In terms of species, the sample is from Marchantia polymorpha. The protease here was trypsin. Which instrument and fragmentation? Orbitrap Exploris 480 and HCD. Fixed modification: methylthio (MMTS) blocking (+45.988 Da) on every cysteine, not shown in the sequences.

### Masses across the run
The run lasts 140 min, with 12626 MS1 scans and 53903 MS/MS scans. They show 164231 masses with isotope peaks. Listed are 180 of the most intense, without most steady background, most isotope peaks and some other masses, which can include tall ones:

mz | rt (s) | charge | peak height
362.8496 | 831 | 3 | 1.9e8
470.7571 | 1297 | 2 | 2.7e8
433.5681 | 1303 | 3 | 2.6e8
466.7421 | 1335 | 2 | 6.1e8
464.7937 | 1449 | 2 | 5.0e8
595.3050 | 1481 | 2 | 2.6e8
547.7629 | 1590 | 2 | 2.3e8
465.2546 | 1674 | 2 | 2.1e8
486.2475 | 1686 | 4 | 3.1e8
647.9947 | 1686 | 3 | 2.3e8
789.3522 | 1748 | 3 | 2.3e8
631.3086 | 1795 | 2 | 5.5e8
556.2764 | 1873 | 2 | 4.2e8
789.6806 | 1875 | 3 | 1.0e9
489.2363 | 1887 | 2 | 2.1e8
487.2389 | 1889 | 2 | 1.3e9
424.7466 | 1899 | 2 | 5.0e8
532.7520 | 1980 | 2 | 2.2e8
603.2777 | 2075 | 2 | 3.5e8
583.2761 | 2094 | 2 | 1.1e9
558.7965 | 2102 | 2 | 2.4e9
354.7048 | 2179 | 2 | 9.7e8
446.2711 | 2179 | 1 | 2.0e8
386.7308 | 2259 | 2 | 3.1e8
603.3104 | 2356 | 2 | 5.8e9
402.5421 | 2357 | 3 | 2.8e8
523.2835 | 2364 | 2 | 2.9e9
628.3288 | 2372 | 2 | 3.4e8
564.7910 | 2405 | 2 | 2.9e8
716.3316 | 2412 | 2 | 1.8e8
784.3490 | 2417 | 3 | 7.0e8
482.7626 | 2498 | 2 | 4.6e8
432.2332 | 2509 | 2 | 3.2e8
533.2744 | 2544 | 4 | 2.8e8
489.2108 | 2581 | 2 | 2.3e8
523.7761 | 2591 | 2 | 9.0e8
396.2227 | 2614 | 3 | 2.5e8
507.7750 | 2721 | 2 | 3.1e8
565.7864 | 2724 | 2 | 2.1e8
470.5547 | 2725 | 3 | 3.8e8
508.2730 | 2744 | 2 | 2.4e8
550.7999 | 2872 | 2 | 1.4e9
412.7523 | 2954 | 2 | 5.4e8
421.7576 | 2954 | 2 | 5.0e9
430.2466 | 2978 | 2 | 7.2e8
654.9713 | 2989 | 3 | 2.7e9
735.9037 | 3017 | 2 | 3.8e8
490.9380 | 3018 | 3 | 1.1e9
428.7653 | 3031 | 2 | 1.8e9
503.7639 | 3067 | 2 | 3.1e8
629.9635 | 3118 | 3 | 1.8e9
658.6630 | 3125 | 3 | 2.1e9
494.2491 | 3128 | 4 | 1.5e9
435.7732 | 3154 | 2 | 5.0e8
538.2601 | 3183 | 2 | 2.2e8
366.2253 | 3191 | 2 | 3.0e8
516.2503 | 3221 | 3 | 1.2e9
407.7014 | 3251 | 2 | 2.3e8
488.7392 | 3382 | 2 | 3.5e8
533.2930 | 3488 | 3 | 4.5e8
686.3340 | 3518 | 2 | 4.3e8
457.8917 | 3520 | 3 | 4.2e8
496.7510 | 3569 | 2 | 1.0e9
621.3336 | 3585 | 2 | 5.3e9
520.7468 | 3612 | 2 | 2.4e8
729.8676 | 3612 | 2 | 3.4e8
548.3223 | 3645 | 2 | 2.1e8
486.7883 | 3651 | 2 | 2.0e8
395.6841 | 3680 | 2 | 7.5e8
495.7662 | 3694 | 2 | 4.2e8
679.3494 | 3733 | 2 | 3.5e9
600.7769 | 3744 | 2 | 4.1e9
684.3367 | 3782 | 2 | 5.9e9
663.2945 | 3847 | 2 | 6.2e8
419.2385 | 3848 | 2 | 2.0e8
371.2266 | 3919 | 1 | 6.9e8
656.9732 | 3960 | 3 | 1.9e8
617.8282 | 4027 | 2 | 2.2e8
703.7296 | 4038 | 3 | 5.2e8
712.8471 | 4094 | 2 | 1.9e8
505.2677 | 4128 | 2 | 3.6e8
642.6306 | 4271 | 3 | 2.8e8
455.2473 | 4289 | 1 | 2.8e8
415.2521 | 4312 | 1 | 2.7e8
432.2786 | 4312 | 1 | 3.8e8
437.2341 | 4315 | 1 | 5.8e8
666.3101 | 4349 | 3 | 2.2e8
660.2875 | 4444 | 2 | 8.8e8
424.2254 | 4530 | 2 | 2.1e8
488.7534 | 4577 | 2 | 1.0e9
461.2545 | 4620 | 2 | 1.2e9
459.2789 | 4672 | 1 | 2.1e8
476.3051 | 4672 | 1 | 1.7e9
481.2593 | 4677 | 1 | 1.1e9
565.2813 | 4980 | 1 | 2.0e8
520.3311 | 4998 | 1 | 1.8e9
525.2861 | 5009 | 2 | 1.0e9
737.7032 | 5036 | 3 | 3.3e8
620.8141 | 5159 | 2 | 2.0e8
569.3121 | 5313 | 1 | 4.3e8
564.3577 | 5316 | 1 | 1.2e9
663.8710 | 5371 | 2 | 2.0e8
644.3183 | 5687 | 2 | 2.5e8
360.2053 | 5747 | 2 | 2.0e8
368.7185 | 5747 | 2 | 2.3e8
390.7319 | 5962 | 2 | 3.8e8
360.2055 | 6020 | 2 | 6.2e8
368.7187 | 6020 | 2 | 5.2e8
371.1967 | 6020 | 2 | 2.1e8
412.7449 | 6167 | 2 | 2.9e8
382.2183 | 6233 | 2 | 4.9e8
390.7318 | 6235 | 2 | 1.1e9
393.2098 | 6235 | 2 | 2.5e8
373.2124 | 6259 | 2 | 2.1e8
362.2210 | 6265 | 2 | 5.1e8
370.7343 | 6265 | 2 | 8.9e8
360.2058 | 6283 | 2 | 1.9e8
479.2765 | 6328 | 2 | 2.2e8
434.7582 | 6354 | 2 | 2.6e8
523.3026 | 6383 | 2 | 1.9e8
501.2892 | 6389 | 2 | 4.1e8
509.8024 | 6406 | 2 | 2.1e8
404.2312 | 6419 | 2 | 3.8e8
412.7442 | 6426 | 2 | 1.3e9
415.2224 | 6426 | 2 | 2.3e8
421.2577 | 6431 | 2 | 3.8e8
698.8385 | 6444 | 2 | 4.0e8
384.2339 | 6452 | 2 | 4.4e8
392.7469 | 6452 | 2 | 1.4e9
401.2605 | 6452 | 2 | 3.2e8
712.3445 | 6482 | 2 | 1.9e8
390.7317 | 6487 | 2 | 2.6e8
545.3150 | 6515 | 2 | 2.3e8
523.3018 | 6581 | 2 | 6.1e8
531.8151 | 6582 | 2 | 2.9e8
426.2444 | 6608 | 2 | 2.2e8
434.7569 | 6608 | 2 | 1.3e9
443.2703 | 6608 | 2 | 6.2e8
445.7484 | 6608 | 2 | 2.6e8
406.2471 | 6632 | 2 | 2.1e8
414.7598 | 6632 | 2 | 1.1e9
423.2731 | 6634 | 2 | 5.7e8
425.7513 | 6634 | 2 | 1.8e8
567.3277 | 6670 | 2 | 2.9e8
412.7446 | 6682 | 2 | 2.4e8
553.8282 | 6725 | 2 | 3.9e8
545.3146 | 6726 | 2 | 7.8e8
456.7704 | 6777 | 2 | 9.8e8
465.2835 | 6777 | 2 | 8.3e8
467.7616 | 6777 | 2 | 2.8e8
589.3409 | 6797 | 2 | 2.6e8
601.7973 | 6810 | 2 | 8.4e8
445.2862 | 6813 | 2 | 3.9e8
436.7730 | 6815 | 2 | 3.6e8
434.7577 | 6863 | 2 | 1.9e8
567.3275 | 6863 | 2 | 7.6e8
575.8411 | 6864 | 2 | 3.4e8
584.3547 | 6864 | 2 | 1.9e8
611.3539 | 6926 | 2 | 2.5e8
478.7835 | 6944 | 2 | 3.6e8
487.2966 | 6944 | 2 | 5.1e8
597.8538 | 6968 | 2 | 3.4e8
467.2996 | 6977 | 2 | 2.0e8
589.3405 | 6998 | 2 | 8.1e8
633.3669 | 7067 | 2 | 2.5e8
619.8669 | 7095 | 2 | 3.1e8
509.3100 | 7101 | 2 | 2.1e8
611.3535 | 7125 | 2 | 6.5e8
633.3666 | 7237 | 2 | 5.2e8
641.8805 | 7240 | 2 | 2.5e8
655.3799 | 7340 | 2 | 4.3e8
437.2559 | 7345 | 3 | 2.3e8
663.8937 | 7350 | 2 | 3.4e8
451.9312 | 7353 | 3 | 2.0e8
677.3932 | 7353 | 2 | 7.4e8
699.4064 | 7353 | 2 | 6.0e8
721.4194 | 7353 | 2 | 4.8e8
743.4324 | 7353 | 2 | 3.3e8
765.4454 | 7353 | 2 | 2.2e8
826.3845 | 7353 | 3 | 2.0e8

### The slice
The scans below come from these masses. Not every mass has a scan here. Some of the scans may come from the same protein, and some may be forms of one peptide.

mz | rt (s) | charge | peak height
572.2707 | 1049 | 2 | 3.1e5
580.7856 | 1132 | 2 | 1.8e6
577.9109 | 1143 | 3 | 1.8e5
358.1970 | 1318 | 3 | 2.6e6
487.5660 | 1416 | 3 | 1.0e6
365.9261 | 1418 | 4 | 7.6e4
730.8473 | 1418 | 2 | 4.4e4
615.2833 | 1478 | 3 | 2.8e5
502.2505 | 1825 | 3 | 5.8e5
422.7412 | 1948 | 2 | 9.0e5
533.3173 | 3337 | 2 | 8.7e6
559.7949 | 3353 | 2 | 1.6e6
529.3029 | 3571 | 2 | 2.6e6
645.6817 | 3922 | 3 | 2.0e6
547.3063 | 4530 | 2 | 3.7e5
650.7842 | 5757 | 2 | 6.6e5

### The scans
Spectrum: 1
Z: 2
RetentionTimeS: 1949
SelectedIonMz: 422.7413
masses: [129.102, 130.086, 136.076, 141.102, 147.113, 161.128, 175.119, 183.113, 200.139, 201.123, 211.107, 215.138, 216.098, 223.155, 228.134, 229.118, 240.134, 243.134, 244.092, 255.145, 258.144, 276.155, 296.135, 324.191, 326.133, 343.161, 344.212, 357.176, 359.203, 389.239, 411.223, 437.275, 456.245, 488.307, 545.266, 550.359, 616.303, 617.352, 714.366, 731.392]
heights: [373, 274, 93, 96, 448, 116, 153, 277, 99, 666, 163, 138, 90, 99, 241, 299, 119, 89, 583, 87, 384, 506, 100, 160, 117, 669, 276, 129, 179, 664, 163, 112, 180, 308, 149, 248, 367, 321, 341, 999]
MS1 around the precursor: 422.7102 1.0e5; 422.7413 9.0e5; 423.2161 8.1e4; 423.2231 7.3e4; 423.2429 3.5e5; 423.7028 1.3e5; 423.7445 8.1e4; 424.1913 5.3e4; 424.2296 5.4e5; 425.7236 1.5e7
Annotation: y1-H2O 129.102, y1-NH3 130.086, y1 147.113, a2 200.139, internal-EV-CO 201.123, b2-NH3 211.107, internal-IE-CO 215.138, internal-NE-CO 216.098, b2 228.134, internal-EV 229.118, internal-IE 243.134, internal-NE 244.092, y2-H2O 258.144, y2 276.155, internal-NEV 343.161, b3 357.176, y3 389.239, b4 456.245, y4 488.307, y5 617.352, y6-NH3 714.366, y6 731.392
First choice: INEVIEK (98%)

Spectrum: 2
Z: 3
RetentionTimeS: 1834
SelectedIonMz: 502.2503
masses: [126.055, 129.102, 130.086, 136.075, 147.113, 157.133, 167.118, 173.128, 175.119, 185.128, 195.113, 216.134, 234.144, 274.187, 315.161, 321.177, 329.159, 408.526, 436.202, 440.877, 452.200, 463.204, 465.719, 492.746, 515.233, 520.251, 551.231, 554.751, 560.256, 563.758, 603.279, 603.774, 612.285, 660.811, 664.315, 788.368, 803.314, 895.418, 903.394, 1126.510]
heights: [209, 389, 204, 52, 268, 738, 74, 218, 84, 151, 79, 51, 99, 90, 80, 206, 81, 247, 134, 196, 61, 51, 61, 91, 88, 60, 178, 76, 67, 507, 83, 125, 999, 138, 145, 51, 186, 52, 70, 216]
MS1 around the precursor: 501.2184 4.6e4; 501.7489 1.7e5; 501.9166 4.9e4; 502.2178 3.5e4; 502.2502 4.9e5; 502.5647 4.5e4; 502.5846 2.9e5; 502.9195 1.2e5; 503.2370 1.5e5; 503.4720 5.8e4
Annotation: y1-H2O 129.102, y1-NH3 130.086, y1 147.113, a2 157.133, b2-H2O 167.118, b2 185.128, internal-PP 195.113, y2-H2O 216.134, y2 234.144, y3 321.177, y11(3+) 408.526, y4 436.202, y12(3+) 440.877, internal-PNNH 463.204, y9(2+) 515.233, internal-PPPNN 520.251, y5 551.231, y10-H2O(2+) 554.751, internal-PPNNH 560.256, y10(2+) 563.758, y11-H2O(2+) 603.279, y11-NH3(2+) 603.774, y11(2+) 612.285, y12(2+) 660.811, y6 664.315, y10 1126.510
First choice: ALPPPNNHIDDSSK (99%)

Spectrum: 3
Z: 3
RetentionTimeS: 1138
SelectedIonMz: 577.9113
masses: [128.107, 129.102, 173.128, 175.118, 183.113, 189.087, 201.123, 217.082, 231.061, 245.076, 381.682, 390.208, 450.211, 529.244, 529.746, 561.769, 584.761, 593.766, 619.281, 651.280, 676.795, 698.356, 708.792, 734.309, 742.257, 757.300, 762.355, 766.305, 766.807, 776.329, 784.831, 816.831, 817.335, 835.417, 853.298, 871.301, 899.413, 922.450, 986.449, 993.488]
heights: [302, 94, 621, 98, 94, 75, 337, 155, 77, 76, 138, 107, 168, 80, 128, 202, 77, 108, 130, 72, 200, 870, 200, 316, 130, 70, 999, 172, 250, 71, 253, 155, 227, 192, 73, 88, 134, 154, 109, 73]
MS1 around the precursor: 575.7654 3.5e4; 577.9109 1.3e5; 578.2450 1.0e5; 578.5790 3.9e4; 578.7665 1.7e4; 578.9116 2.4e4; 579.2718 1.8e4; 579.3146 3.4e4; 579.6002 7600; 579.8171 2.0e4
Annotation: a2 173.128, y1 175.118, b2-H2O 183.113, internal-TD-CO 189.087, b2 201.123, internal-TD 217.082, internal-DD 231.061, internal-DE 245.076, y7(2+) 381.682, y4 390.208, y8(2+) 450.211, y10(2+) 529.244, y11-CH4SO(2+) 561.769, y11-H2O(2+) 584.761, y11(2+) 593.766, y12-CH4SO(2+) 619.281, y12(2+) 651.280, y13-CH4SO(2+) 676.795, y7-CH4SO 698.356, y13(2+) 708.792, y14-CH4SO(2+) 734.309, y14-H2O(2+) 757.300, y7 762.355, y14(2+) 766.305, y14(2+) M+1 766.807, y15-CH4SO(2+) 784.831, y15(2+) 816.831, y15(2+) M+1 817.335, y8-CH4SO 835.417, y8 899.413, y9-CH4SO 922.450, y9 986.449, y10-CH4SO 993.488
First choice: VTDDDEASHPQM(ox)AGSR (99%)

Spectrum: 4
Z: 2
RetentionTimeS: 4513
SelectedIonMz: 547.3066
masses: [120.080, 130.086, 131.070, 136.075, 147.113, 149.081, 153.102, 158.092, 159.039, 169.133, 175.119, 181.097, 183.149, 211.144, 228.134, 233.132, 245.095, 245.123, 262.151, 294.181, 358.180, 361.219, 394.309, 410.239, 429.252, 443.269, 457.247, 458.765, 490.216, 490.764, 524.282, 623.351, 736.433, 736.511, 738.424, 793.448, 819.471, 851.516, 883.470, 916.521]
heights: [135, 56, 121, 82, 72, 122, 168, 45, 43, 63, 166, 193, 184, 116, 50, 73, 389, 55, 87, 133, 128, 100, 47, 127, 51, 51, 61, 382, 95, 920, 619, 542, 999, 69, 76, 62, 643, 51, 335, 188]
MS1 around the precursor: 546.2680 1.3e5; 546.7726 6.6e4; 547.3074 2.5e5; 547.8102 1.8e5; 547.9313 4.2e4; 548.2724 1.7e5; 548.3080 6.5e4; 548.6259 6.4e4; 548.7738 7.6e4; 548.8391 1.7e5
Annotation: immonium Y 136.075, y1-NH3 158.092, y1 175.119, a2 183.149, b2 211.144, internal-PM(ox) 245.095, y2-NH3 245.123, y2 262.151, b3-CH4SO 294.181, b3 358.180, y3 361.219, internal-PM(ox)LV 457.247, y8-CH4SO(2+) 458.765, y8(2+) 490.764, y4 524.282, y5 623.351, y6 736.433, y7-CH4SO 819.471, y7 883.470, y8-CH4SO 916.521
First choice: LPM(ox)LVYVSR (99%)

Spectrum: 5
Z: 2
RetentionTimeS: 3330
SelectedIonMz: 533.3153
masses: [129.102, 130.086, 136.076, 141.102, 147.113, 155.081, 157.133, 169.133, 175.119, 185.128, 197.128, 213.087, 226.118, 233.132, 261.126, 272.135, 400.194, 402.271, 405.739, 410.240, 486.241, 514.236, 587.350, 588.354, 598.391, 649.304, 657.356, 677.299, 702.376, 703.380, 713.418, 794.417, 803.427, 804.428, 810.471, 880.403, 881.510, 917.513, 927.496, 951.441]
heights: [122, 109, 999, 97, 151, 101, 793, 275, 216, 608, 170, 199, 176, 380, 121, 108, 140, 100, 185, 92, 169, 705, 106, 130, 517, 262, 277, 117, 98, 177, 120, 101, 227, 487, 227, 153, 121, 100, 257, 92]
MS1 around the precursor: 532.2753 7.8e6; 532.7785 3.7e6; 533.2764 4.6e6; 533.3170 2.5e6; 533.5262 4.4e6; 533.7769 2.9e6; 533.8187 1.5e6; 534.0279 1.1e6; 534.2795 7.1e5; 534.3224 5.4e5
Annotation: y1-H2O 129.102, y1-NH3 130.086, y1 147.113, a2 157.133, b2 185.128, y4 402.271, y8(2+) 405.739, y6 598.391, y7 713.418, y8 810.471, y9 881.510
First choice: AIAPDPVIAAK (95%)
Looks chimeric with: RDQNYPGAIAIHHPNVAEK/4 at m/z 533.28, with b2 272.135, b3 400.194, b4 514.236, y6 657.356, b5 677.299, y7 794.417

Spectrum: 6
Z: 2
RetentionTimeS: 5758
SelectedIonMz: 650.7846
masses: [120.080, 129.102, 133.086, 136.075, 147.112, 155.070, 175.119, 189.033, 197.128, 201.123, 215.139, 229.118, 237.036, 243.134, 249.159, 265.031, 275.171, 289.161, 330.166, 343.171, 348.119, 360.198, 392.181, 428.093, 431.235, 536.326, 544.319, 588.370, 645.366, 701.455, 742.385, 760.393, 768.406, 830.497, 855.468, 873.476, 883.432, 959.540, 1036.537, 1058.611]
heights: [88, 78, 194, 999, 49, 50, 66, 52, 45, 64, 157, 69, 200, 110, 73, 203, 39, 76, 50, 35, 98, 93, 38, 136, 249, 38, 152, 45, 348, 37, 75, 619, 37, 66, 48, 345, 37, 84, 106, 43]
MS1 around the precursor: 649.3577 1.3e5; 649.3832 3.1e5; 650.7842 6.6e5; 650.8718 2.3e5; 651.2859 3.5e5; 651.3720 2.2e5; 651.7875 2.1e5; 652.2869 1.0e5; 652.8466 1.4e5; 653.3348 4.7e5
Annotation: immonium Y 136.075, y1 175.119, internal-TL-H2O 197.128, internal-LD-CO 201.123, internal-TL 215.139, internal-LD 229.118, a2 237.036, b2 265.031, y3 289.161, internal-LDT 330.166, y4-NH3 343.171, y4 360.198, internal-YLD 392.181, b3 428.093, y5 431.235, y6 544.319, y7 645.366, y8-H2O 742.385, y8 760.393, y9-H2O 855.468, y9 873.476, y10 1036.537
First choice: DCYLDTLAAGGR (99%)

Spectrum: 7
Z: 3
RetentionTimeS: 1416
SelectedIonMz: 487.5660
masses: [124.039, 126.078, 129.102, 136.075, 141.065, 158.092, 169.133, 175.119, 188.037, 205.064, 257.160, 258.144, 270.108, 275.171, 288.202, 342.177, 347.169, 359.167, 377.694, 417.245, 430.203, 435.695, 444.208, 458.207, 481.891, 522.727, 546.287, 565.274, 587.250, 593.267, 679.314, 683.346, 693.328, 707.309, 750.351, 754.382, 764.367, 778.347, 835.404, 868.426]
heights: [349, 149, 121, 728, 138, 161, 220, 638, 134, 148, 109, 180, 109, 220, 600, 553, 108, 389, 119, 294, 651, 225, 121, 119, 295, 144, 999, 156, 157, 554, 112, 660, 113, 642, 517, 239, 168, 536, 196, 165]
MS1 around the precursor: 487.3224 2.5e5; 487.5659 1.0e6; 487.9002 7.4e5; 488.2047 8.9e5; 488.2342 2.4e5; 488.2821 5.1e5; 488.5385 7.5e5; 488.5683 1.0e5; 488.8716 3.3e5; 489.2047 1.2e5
Annotation: immonium Y 136.075, y1-NH3 158.092, y1 175.119, y2 288.202, y5(2+) 342.177, b3 359.167, y6(2+) 377.694, y3 417.245, b4 430.203, b8(2+) 458.207, prec-NH3(3+) 481.891, b9(2+) 522.727, y4 546.287, a5 565.274, b10(2+) 587.250, b5 593.267, a6 679.314, y5 683.346, b6 707.309, a7 750.351, y6 754.382, b7 778.347, y7 868.426
First choice: RSDAYNAHEEIR (99%)

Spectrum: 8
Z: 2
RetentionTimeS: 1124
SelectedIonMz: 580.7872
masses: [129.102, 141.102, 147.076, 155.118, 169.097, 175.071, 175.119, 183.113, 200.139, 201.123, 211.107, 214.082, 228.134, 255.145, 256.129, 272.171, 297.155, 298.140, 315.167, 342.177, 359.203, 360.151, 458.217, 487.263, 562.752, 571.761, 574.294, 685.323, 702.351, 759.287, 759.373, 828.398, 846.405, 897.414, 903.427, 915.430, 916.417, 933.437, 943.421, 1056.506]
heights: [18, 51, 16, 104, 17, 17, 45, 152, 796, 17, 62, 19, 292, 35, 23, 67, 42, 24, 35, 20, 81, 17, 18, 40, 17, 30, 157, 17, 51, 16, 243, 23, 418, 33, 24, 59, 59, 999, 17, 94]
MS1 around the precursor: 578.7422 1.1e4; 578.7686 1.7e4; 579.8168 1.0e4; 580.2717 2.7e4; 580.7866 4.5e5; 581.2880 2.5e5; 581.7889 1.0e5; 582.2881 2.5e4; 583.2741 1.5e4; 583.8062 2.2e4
Annotation: internal-SS-CO 147.076, internal-SS 175.071, y1 175.119, internal-LS-H2O 183.113, a2 200.139, internal-LS 201.123, b2-NH3 211.107, b2 228.134, y2-NH3 255.145, y2 272.171, b3-H2O 297.155, b3-NH3 298.140, b3 315.167, y3-NH3 342.177, y3 359.203, internal-SSGQ 360.151, y9-H2O(2+) 458.217, y4 487.263, y5 574.294, y6-NH3 685.323, y6 702.351, y7 759.373, y8-H2O 828.398, y8 846.405, y9-H2O 915.430, y9-NH3 916.417, y9 933.437
First choice: NLSSGQSQSPR (99%)

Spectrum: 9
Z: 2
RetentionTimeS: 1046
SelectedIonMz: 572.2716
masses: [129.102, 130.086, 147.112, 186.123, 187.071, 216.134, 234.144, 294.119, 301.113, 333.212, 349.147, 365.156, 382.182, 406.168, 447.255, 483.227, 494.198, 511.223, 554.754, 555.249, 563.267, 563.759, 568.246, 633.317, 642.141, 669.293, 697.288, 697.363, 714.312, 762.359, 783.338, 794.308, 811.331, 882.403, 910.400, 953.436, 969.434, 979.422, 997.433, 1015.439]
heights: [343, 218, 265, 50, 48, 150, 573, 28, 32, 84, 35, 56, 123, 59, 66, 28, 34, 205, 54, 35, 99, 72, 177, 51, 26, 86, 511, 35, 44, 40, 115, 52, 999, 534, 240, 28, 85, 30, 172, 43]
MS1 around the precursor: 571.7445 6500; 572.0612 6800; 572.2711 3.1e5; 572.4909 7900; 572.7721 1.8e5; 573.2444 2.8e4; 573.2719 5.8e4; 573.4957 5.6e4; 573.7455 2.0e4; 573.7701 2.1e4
Annotation: y1-H2O 129.102, y1-NH3 130.086, y1 147.112, internal-EG 187.071, y2-H2O 216.134, y2 234.144, b3-NH3 294.119, internal-GEN 301.113, y3 333.212, b7(2+) 349.147, b4-NH3 365.156, b4 382.182, b8(2+) 406.168, y4 447.255, a5 483.227, b5-NH3 494.198, b5 511.223, prec-H2O(2+) 563.267, prec-NH3(2+) 563.759, b6 568.246, y6 633.317, a7 669.293, b7 697.288, y7 762.359, a8 783.338, b8-NH3 794.308, b8 811.331, a9 882.403, b9 910.400, y10-H2O 969.434, b10-H2O 979.422, b10 997.433
First choice: RN(-nh3)GAEGENVSK (70%) / none of these (30%)

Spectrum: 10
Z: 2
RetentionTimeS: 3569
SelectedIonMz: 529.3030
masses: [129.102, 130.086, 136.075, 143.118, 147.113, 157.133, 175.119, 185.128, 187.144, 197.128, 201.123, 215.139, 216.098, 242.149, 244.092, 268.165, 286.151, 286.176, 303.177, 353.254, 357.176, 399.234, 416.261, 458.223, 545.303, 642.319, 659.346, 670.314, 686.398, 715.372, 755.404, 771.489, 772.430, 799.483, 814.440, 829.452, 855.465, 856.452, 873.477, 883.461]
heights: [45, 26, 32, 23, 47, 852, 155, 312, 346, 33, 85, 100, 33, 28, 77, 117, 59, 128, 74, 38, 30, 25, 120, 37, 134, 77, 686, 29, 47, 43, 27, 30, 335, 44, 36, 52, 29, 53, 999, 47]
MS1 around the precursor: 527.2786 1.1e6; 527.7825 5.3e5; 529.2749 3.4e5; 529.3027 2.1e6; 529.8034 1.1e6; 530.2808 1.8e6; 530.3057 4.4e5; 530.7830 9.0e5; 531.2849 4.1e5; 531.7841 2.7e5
Annotation: a2 157.133, y1 175.119, b2 185.128, internal-IT-CO 187.144, internal-IT-H2O 197.128, internal-IT 215.139, internal-NE-CO 216.098, internal-IQ 242.149, internal-NE 244.092, b3-H2O 268.165, y2-NH3 286.151, b3 286.176, y2 303.177, internal-LNE 357.176, y3-NH3 399.234, y3 416.261, internal-TLNE 458.223, y4 545.303, y5-NH3 642.319, y5 659.346, y6-NH3 755.404, y6 772.430, y7-H2O 855.465, y7-NH3 856.452, y7 873.477
First choice: AITLNEIQR (99%)

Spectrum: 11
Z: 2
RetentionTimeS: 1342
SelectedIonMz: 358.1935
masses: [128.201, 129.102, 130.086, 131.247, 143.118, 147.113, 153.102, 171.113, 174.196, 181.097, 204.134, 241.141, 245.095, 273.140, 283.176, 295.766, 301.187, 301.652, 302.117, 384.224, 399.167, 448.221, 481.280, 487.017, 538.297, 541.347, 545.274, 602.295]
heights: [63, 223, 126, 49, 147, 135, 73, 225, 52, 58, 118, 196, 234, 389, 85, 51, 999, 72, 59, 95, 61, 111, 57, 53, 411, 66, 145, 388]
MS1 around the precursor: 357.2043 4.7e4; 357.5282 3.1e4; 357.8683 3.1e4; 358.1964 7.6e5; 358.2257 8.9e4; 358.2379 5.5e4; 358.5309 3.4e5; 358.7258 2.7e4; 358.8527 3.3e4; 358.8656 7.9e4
Annotation: y1-H2O 129.102, y1-NH3 130.086, a2 143.118, y1 147.113, b2-H2O 153.102, b2 171.113, y2 204.134, y5-CH4SO(2+) 241.141, internal-PM(ox) 245.095, y5(2+) 273.140, y3-H2O 283.176, y3 301.187, y6(2+) 301.652, internal-GPM(ox) 302.117, y4-CH4SO 384.224, internal-GPM(ox)P 399.167, y4 448.221, y5-CH4SO 481.280, y6-CH4SO 538.297, y5 545.274, y6 602.295
First choice: LGPM(ox)PGK (99%)

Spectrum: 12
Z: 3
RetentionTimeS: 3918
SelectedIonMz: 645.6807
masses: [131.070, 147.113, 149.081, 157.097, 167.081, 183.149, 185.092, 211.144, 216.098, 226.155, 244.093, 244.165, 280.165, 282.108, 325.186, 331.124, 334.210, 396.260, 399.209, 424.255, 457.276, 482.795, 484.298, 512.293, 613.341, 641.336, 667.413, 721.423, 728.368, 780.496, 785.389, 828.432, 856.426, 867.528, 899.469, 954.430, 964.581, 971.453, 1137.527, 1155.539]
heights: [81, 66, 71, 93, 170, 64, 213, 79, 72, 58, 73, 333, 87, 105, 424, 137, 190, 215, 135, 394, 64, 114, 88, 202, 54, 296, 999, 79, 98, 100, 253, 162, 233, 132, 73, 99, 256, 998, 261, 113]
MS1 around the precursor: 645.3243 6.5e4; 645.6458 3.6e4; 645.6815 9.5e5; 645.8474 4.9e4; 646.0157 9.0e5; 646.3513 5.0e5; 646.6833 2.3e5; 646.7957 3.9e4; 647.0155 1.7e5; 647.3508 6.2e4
Annotation: y1 147.113, internal-PS-CO 157.097, internal-PS-H2O 167.081, internal-IP-CO 183.149, internal-PS 185.092, internal-IP 211.144, internal-SGA 216.098, y2-H2O 226.155, internal-GAD 244.093, y2 244.165, internal-PLN 325.186, internal-SGAD 331.124, y6(2+) 334.210, b3 399.209, internal-PLNV 424.255, y4 457.276, y9(2+) 482.795, a4 484.298, b4 512.293, a5 613.341, b5 641.336, y6 667.413, b6 728.368, y7 780.496, b7 785.389, a8 828.432, b8 856.426, y8 867.528, b9-NH3 954.430, y9 964.581, b9 971.453, b11-H2O 1137.527, b11 1155.539
First choice: RNQIESGADPSIPLNVPK (99%)

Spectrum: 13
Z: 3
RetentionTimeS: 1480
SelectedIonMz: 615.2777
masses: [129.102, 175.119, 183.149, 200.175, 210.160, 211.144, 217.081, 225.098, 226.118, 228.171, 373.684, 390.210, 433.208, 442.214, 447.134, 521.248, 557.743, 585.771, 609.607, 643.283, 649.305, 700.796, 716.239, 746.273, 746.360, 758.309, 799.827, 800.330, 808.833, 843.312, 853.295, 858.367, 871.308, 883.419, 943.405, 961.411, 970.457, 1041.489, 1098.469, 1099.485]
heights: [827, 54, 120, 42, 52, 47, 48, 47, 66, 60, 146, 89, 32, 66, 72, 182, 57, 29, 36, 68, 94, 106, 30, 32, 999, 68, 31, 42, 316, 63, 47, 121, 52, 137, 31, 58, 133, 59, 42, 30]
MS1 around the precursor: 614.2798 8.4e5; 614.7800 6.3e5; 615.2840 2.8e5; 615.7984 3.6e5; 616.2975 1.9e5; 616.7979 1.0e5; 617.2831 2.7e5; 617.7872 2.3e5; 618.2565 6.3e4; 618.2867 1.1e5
Annotation: y1 175.119, a2 200.175, b2-H2O 210.160, b2-NH3 211.144, internal-TD 217.081, internal-SH 225.098, internal-PQ 226.118, b2 228.171, y7(2+) 373.684, y4 390.210, y8-H2O(2+) 433.208, y8(2+) 442.214, internal-TDDD 447.134, y5 521.248, y11(2+) 585.771, prec-NH3(3+) 609.607, y12(2+) 643.283, y6 649.305, y13(2+) 700.796, y7 746.360, y14(2+) 758.309, y15-H2O(2+) 799.827, y15-H2O(2+) M+1 800.330, y15(2+) 808.833, y16(2+) 858.367, y8 883.419, b9-H2O 943.405, b9 961.411, y9 970.457, y10 1041.489, b10 1098.469
First choice: KVTDDDEASHPQMAGSR (99%)

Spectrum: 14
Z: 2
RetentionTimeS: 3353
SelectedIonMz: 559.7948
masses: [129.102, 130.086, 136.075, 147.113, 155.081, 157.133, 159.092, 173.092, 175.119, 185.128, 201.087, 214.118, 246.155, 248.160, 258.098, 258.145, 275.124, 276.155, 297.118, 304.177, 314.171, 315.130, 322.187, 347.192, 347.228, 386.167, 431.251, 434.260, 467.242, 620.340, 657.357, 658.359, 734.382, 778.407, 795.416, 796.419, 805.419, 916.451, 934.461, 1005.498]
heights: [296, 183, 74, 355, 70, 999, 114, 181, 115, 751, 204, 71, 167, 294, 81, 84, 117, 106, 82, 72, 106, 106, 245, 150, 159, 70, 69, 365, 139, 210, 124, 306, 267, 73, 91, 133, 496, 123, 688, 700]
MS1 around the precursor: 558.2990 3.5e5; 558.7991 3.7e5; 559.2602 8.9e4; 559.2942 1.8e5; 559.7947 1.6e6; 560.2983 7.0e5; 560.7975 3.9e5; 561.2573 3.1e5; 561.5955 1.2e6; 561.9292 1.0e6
Annotation: y1-H2O 129.102, y1-NH3 130.086, y1 147.113, a2 157.133, immonium W 159.092, internal-AE-CO 173.092, b2 185.128, internal-AE 201.087, y2 248.160, internal-EAN-H2O 297.118, b3 314.171, internal-EAN 315.130, y3 347.228, internal-AEAN 386.167, y4 434.260, y5 620.340, y6 734.382, y7 805.419, y8-H2O 916.451, y8 934.461, y9 1005.498
First choice: IAEANWSVTK (99%)

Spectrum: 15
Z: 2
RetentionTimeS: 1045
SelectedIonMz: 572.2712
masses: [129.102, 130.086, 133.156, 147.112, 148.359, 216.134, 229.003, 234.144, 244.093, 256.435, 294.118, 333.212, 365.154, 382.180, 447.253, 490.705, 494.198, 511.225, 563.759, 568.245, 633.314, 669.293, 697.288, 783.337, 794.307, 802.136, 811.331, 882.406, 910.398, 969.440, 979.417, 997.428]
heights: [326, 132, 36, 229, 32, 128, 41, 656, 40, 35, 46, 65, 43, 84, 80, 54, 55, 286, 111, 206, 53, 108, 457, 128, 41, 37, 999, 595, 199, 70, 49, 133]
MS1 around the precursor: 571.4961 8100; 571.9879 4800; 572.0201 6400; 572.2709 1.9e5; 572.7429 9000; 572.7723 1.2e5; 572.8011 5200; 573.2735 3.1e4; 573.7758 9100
Annotation: y1-H2O 129.102, y1-NH3 130.086, y1 147.112, y2-H2O 216.134, y2 234.144, internal-EN 244.093, b3-NH3 294.118, y3 333.212, b4-NH3 365.154, b4 382.180, y4 447.253, b10-NH3(2+) 490.705, b5-NH3 494.198, b5 511.225, prec-NH3(2+) 563.759, b6 568.245, y6 633.314, a7 669.293, b7 697.288, a8 783.337, b8-NH3 794.307, b8 811.331, a9 882.406, b9 910.398, a10 969.440, b10-H2O 979.417, b10 997.428
First choice: RN(-nh3)GAEGENVSK (70%) / none of these (30%)

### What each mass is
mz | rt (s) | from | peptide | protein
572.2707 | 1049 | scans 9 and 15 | RN(-nh3)GAEGENVSK (uncertain) | Intron-binding protein aquarius (A0A176WNA2), if the peptide is right
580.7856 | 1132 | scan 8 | NLSSGQSQSPR | Uncharacterized protein (A0A176WP54)
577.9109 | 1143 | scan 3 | VTDDDEASHPQM(ox)AGSR | Uncharacterized protein (A0A176WP54)
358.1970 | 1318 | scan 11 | LGPM(ox)PGK | Intron-binding protein aquarius (A0A176WNA2)
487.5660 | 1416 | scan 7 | RSDAYNAHEEIR | Uncharacterized protein (A0A176WP54)
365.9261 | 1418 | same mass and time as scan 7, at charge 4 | RSDAYNAHEEIR | Uncharacterized protein (A0A176WP54)
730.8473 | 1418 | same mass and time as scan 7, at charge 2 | RSDAYNAHEEIR | Uncharacterized protein (A0A176WP54)
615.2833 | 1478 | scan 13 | KVTDDDEASHPQMAGSR | Uncharacterized protein (A0A176WP54)
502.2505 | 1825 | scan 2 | ALPPPNNHIDDSSK | Uncharacterized protein (A0A176WP54)
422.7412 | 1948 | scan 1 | INEVIEK | Methyltransferase (A0A176WJV7)
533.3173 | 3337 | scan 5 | AIAPDPVIAAK | Uncharacterized protein (A0A176WP54)
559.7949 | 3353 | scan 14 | IAEANWSVTK | Intron-binding protein aquarius (A0A176WNA2)
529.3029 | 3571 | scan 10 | AITLNEIQR | Intron-binding protein aquarius (A0A176WNA2)
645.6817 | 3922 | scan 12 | RNQIESGADPSIPLNVPK | Uncharacterized protein (A0A176WP54)
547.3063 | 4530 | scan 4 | LPM(ox)LVYVSR | Uncharacterized protein (A0A176WP54)
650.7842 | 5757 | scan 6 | DCYLDTLAAGGR | Uncharacterized protein (A0A176WP54)

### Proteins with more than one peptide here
- Scans 2, 3, 4, 5, 6, 7, 8, 12 and 13: 9 peptides of Uncharacterized protein (AXG93_593s1040, A0A176WP54). These scans cover residues 17-27, 93-103, 129-145, 179-190, 218-231, 532-543, 546-563 and 624-632 of its 1183 residues.
- Scans 10, 11 and 14: 3 peptides of Intron-binding protein aquarius (AXG93_1952s1110, A0A176WNA2). These scans cover residues 39-54 and 60-69 of its 1709 residues. Scans 9 and 15 may belong here too.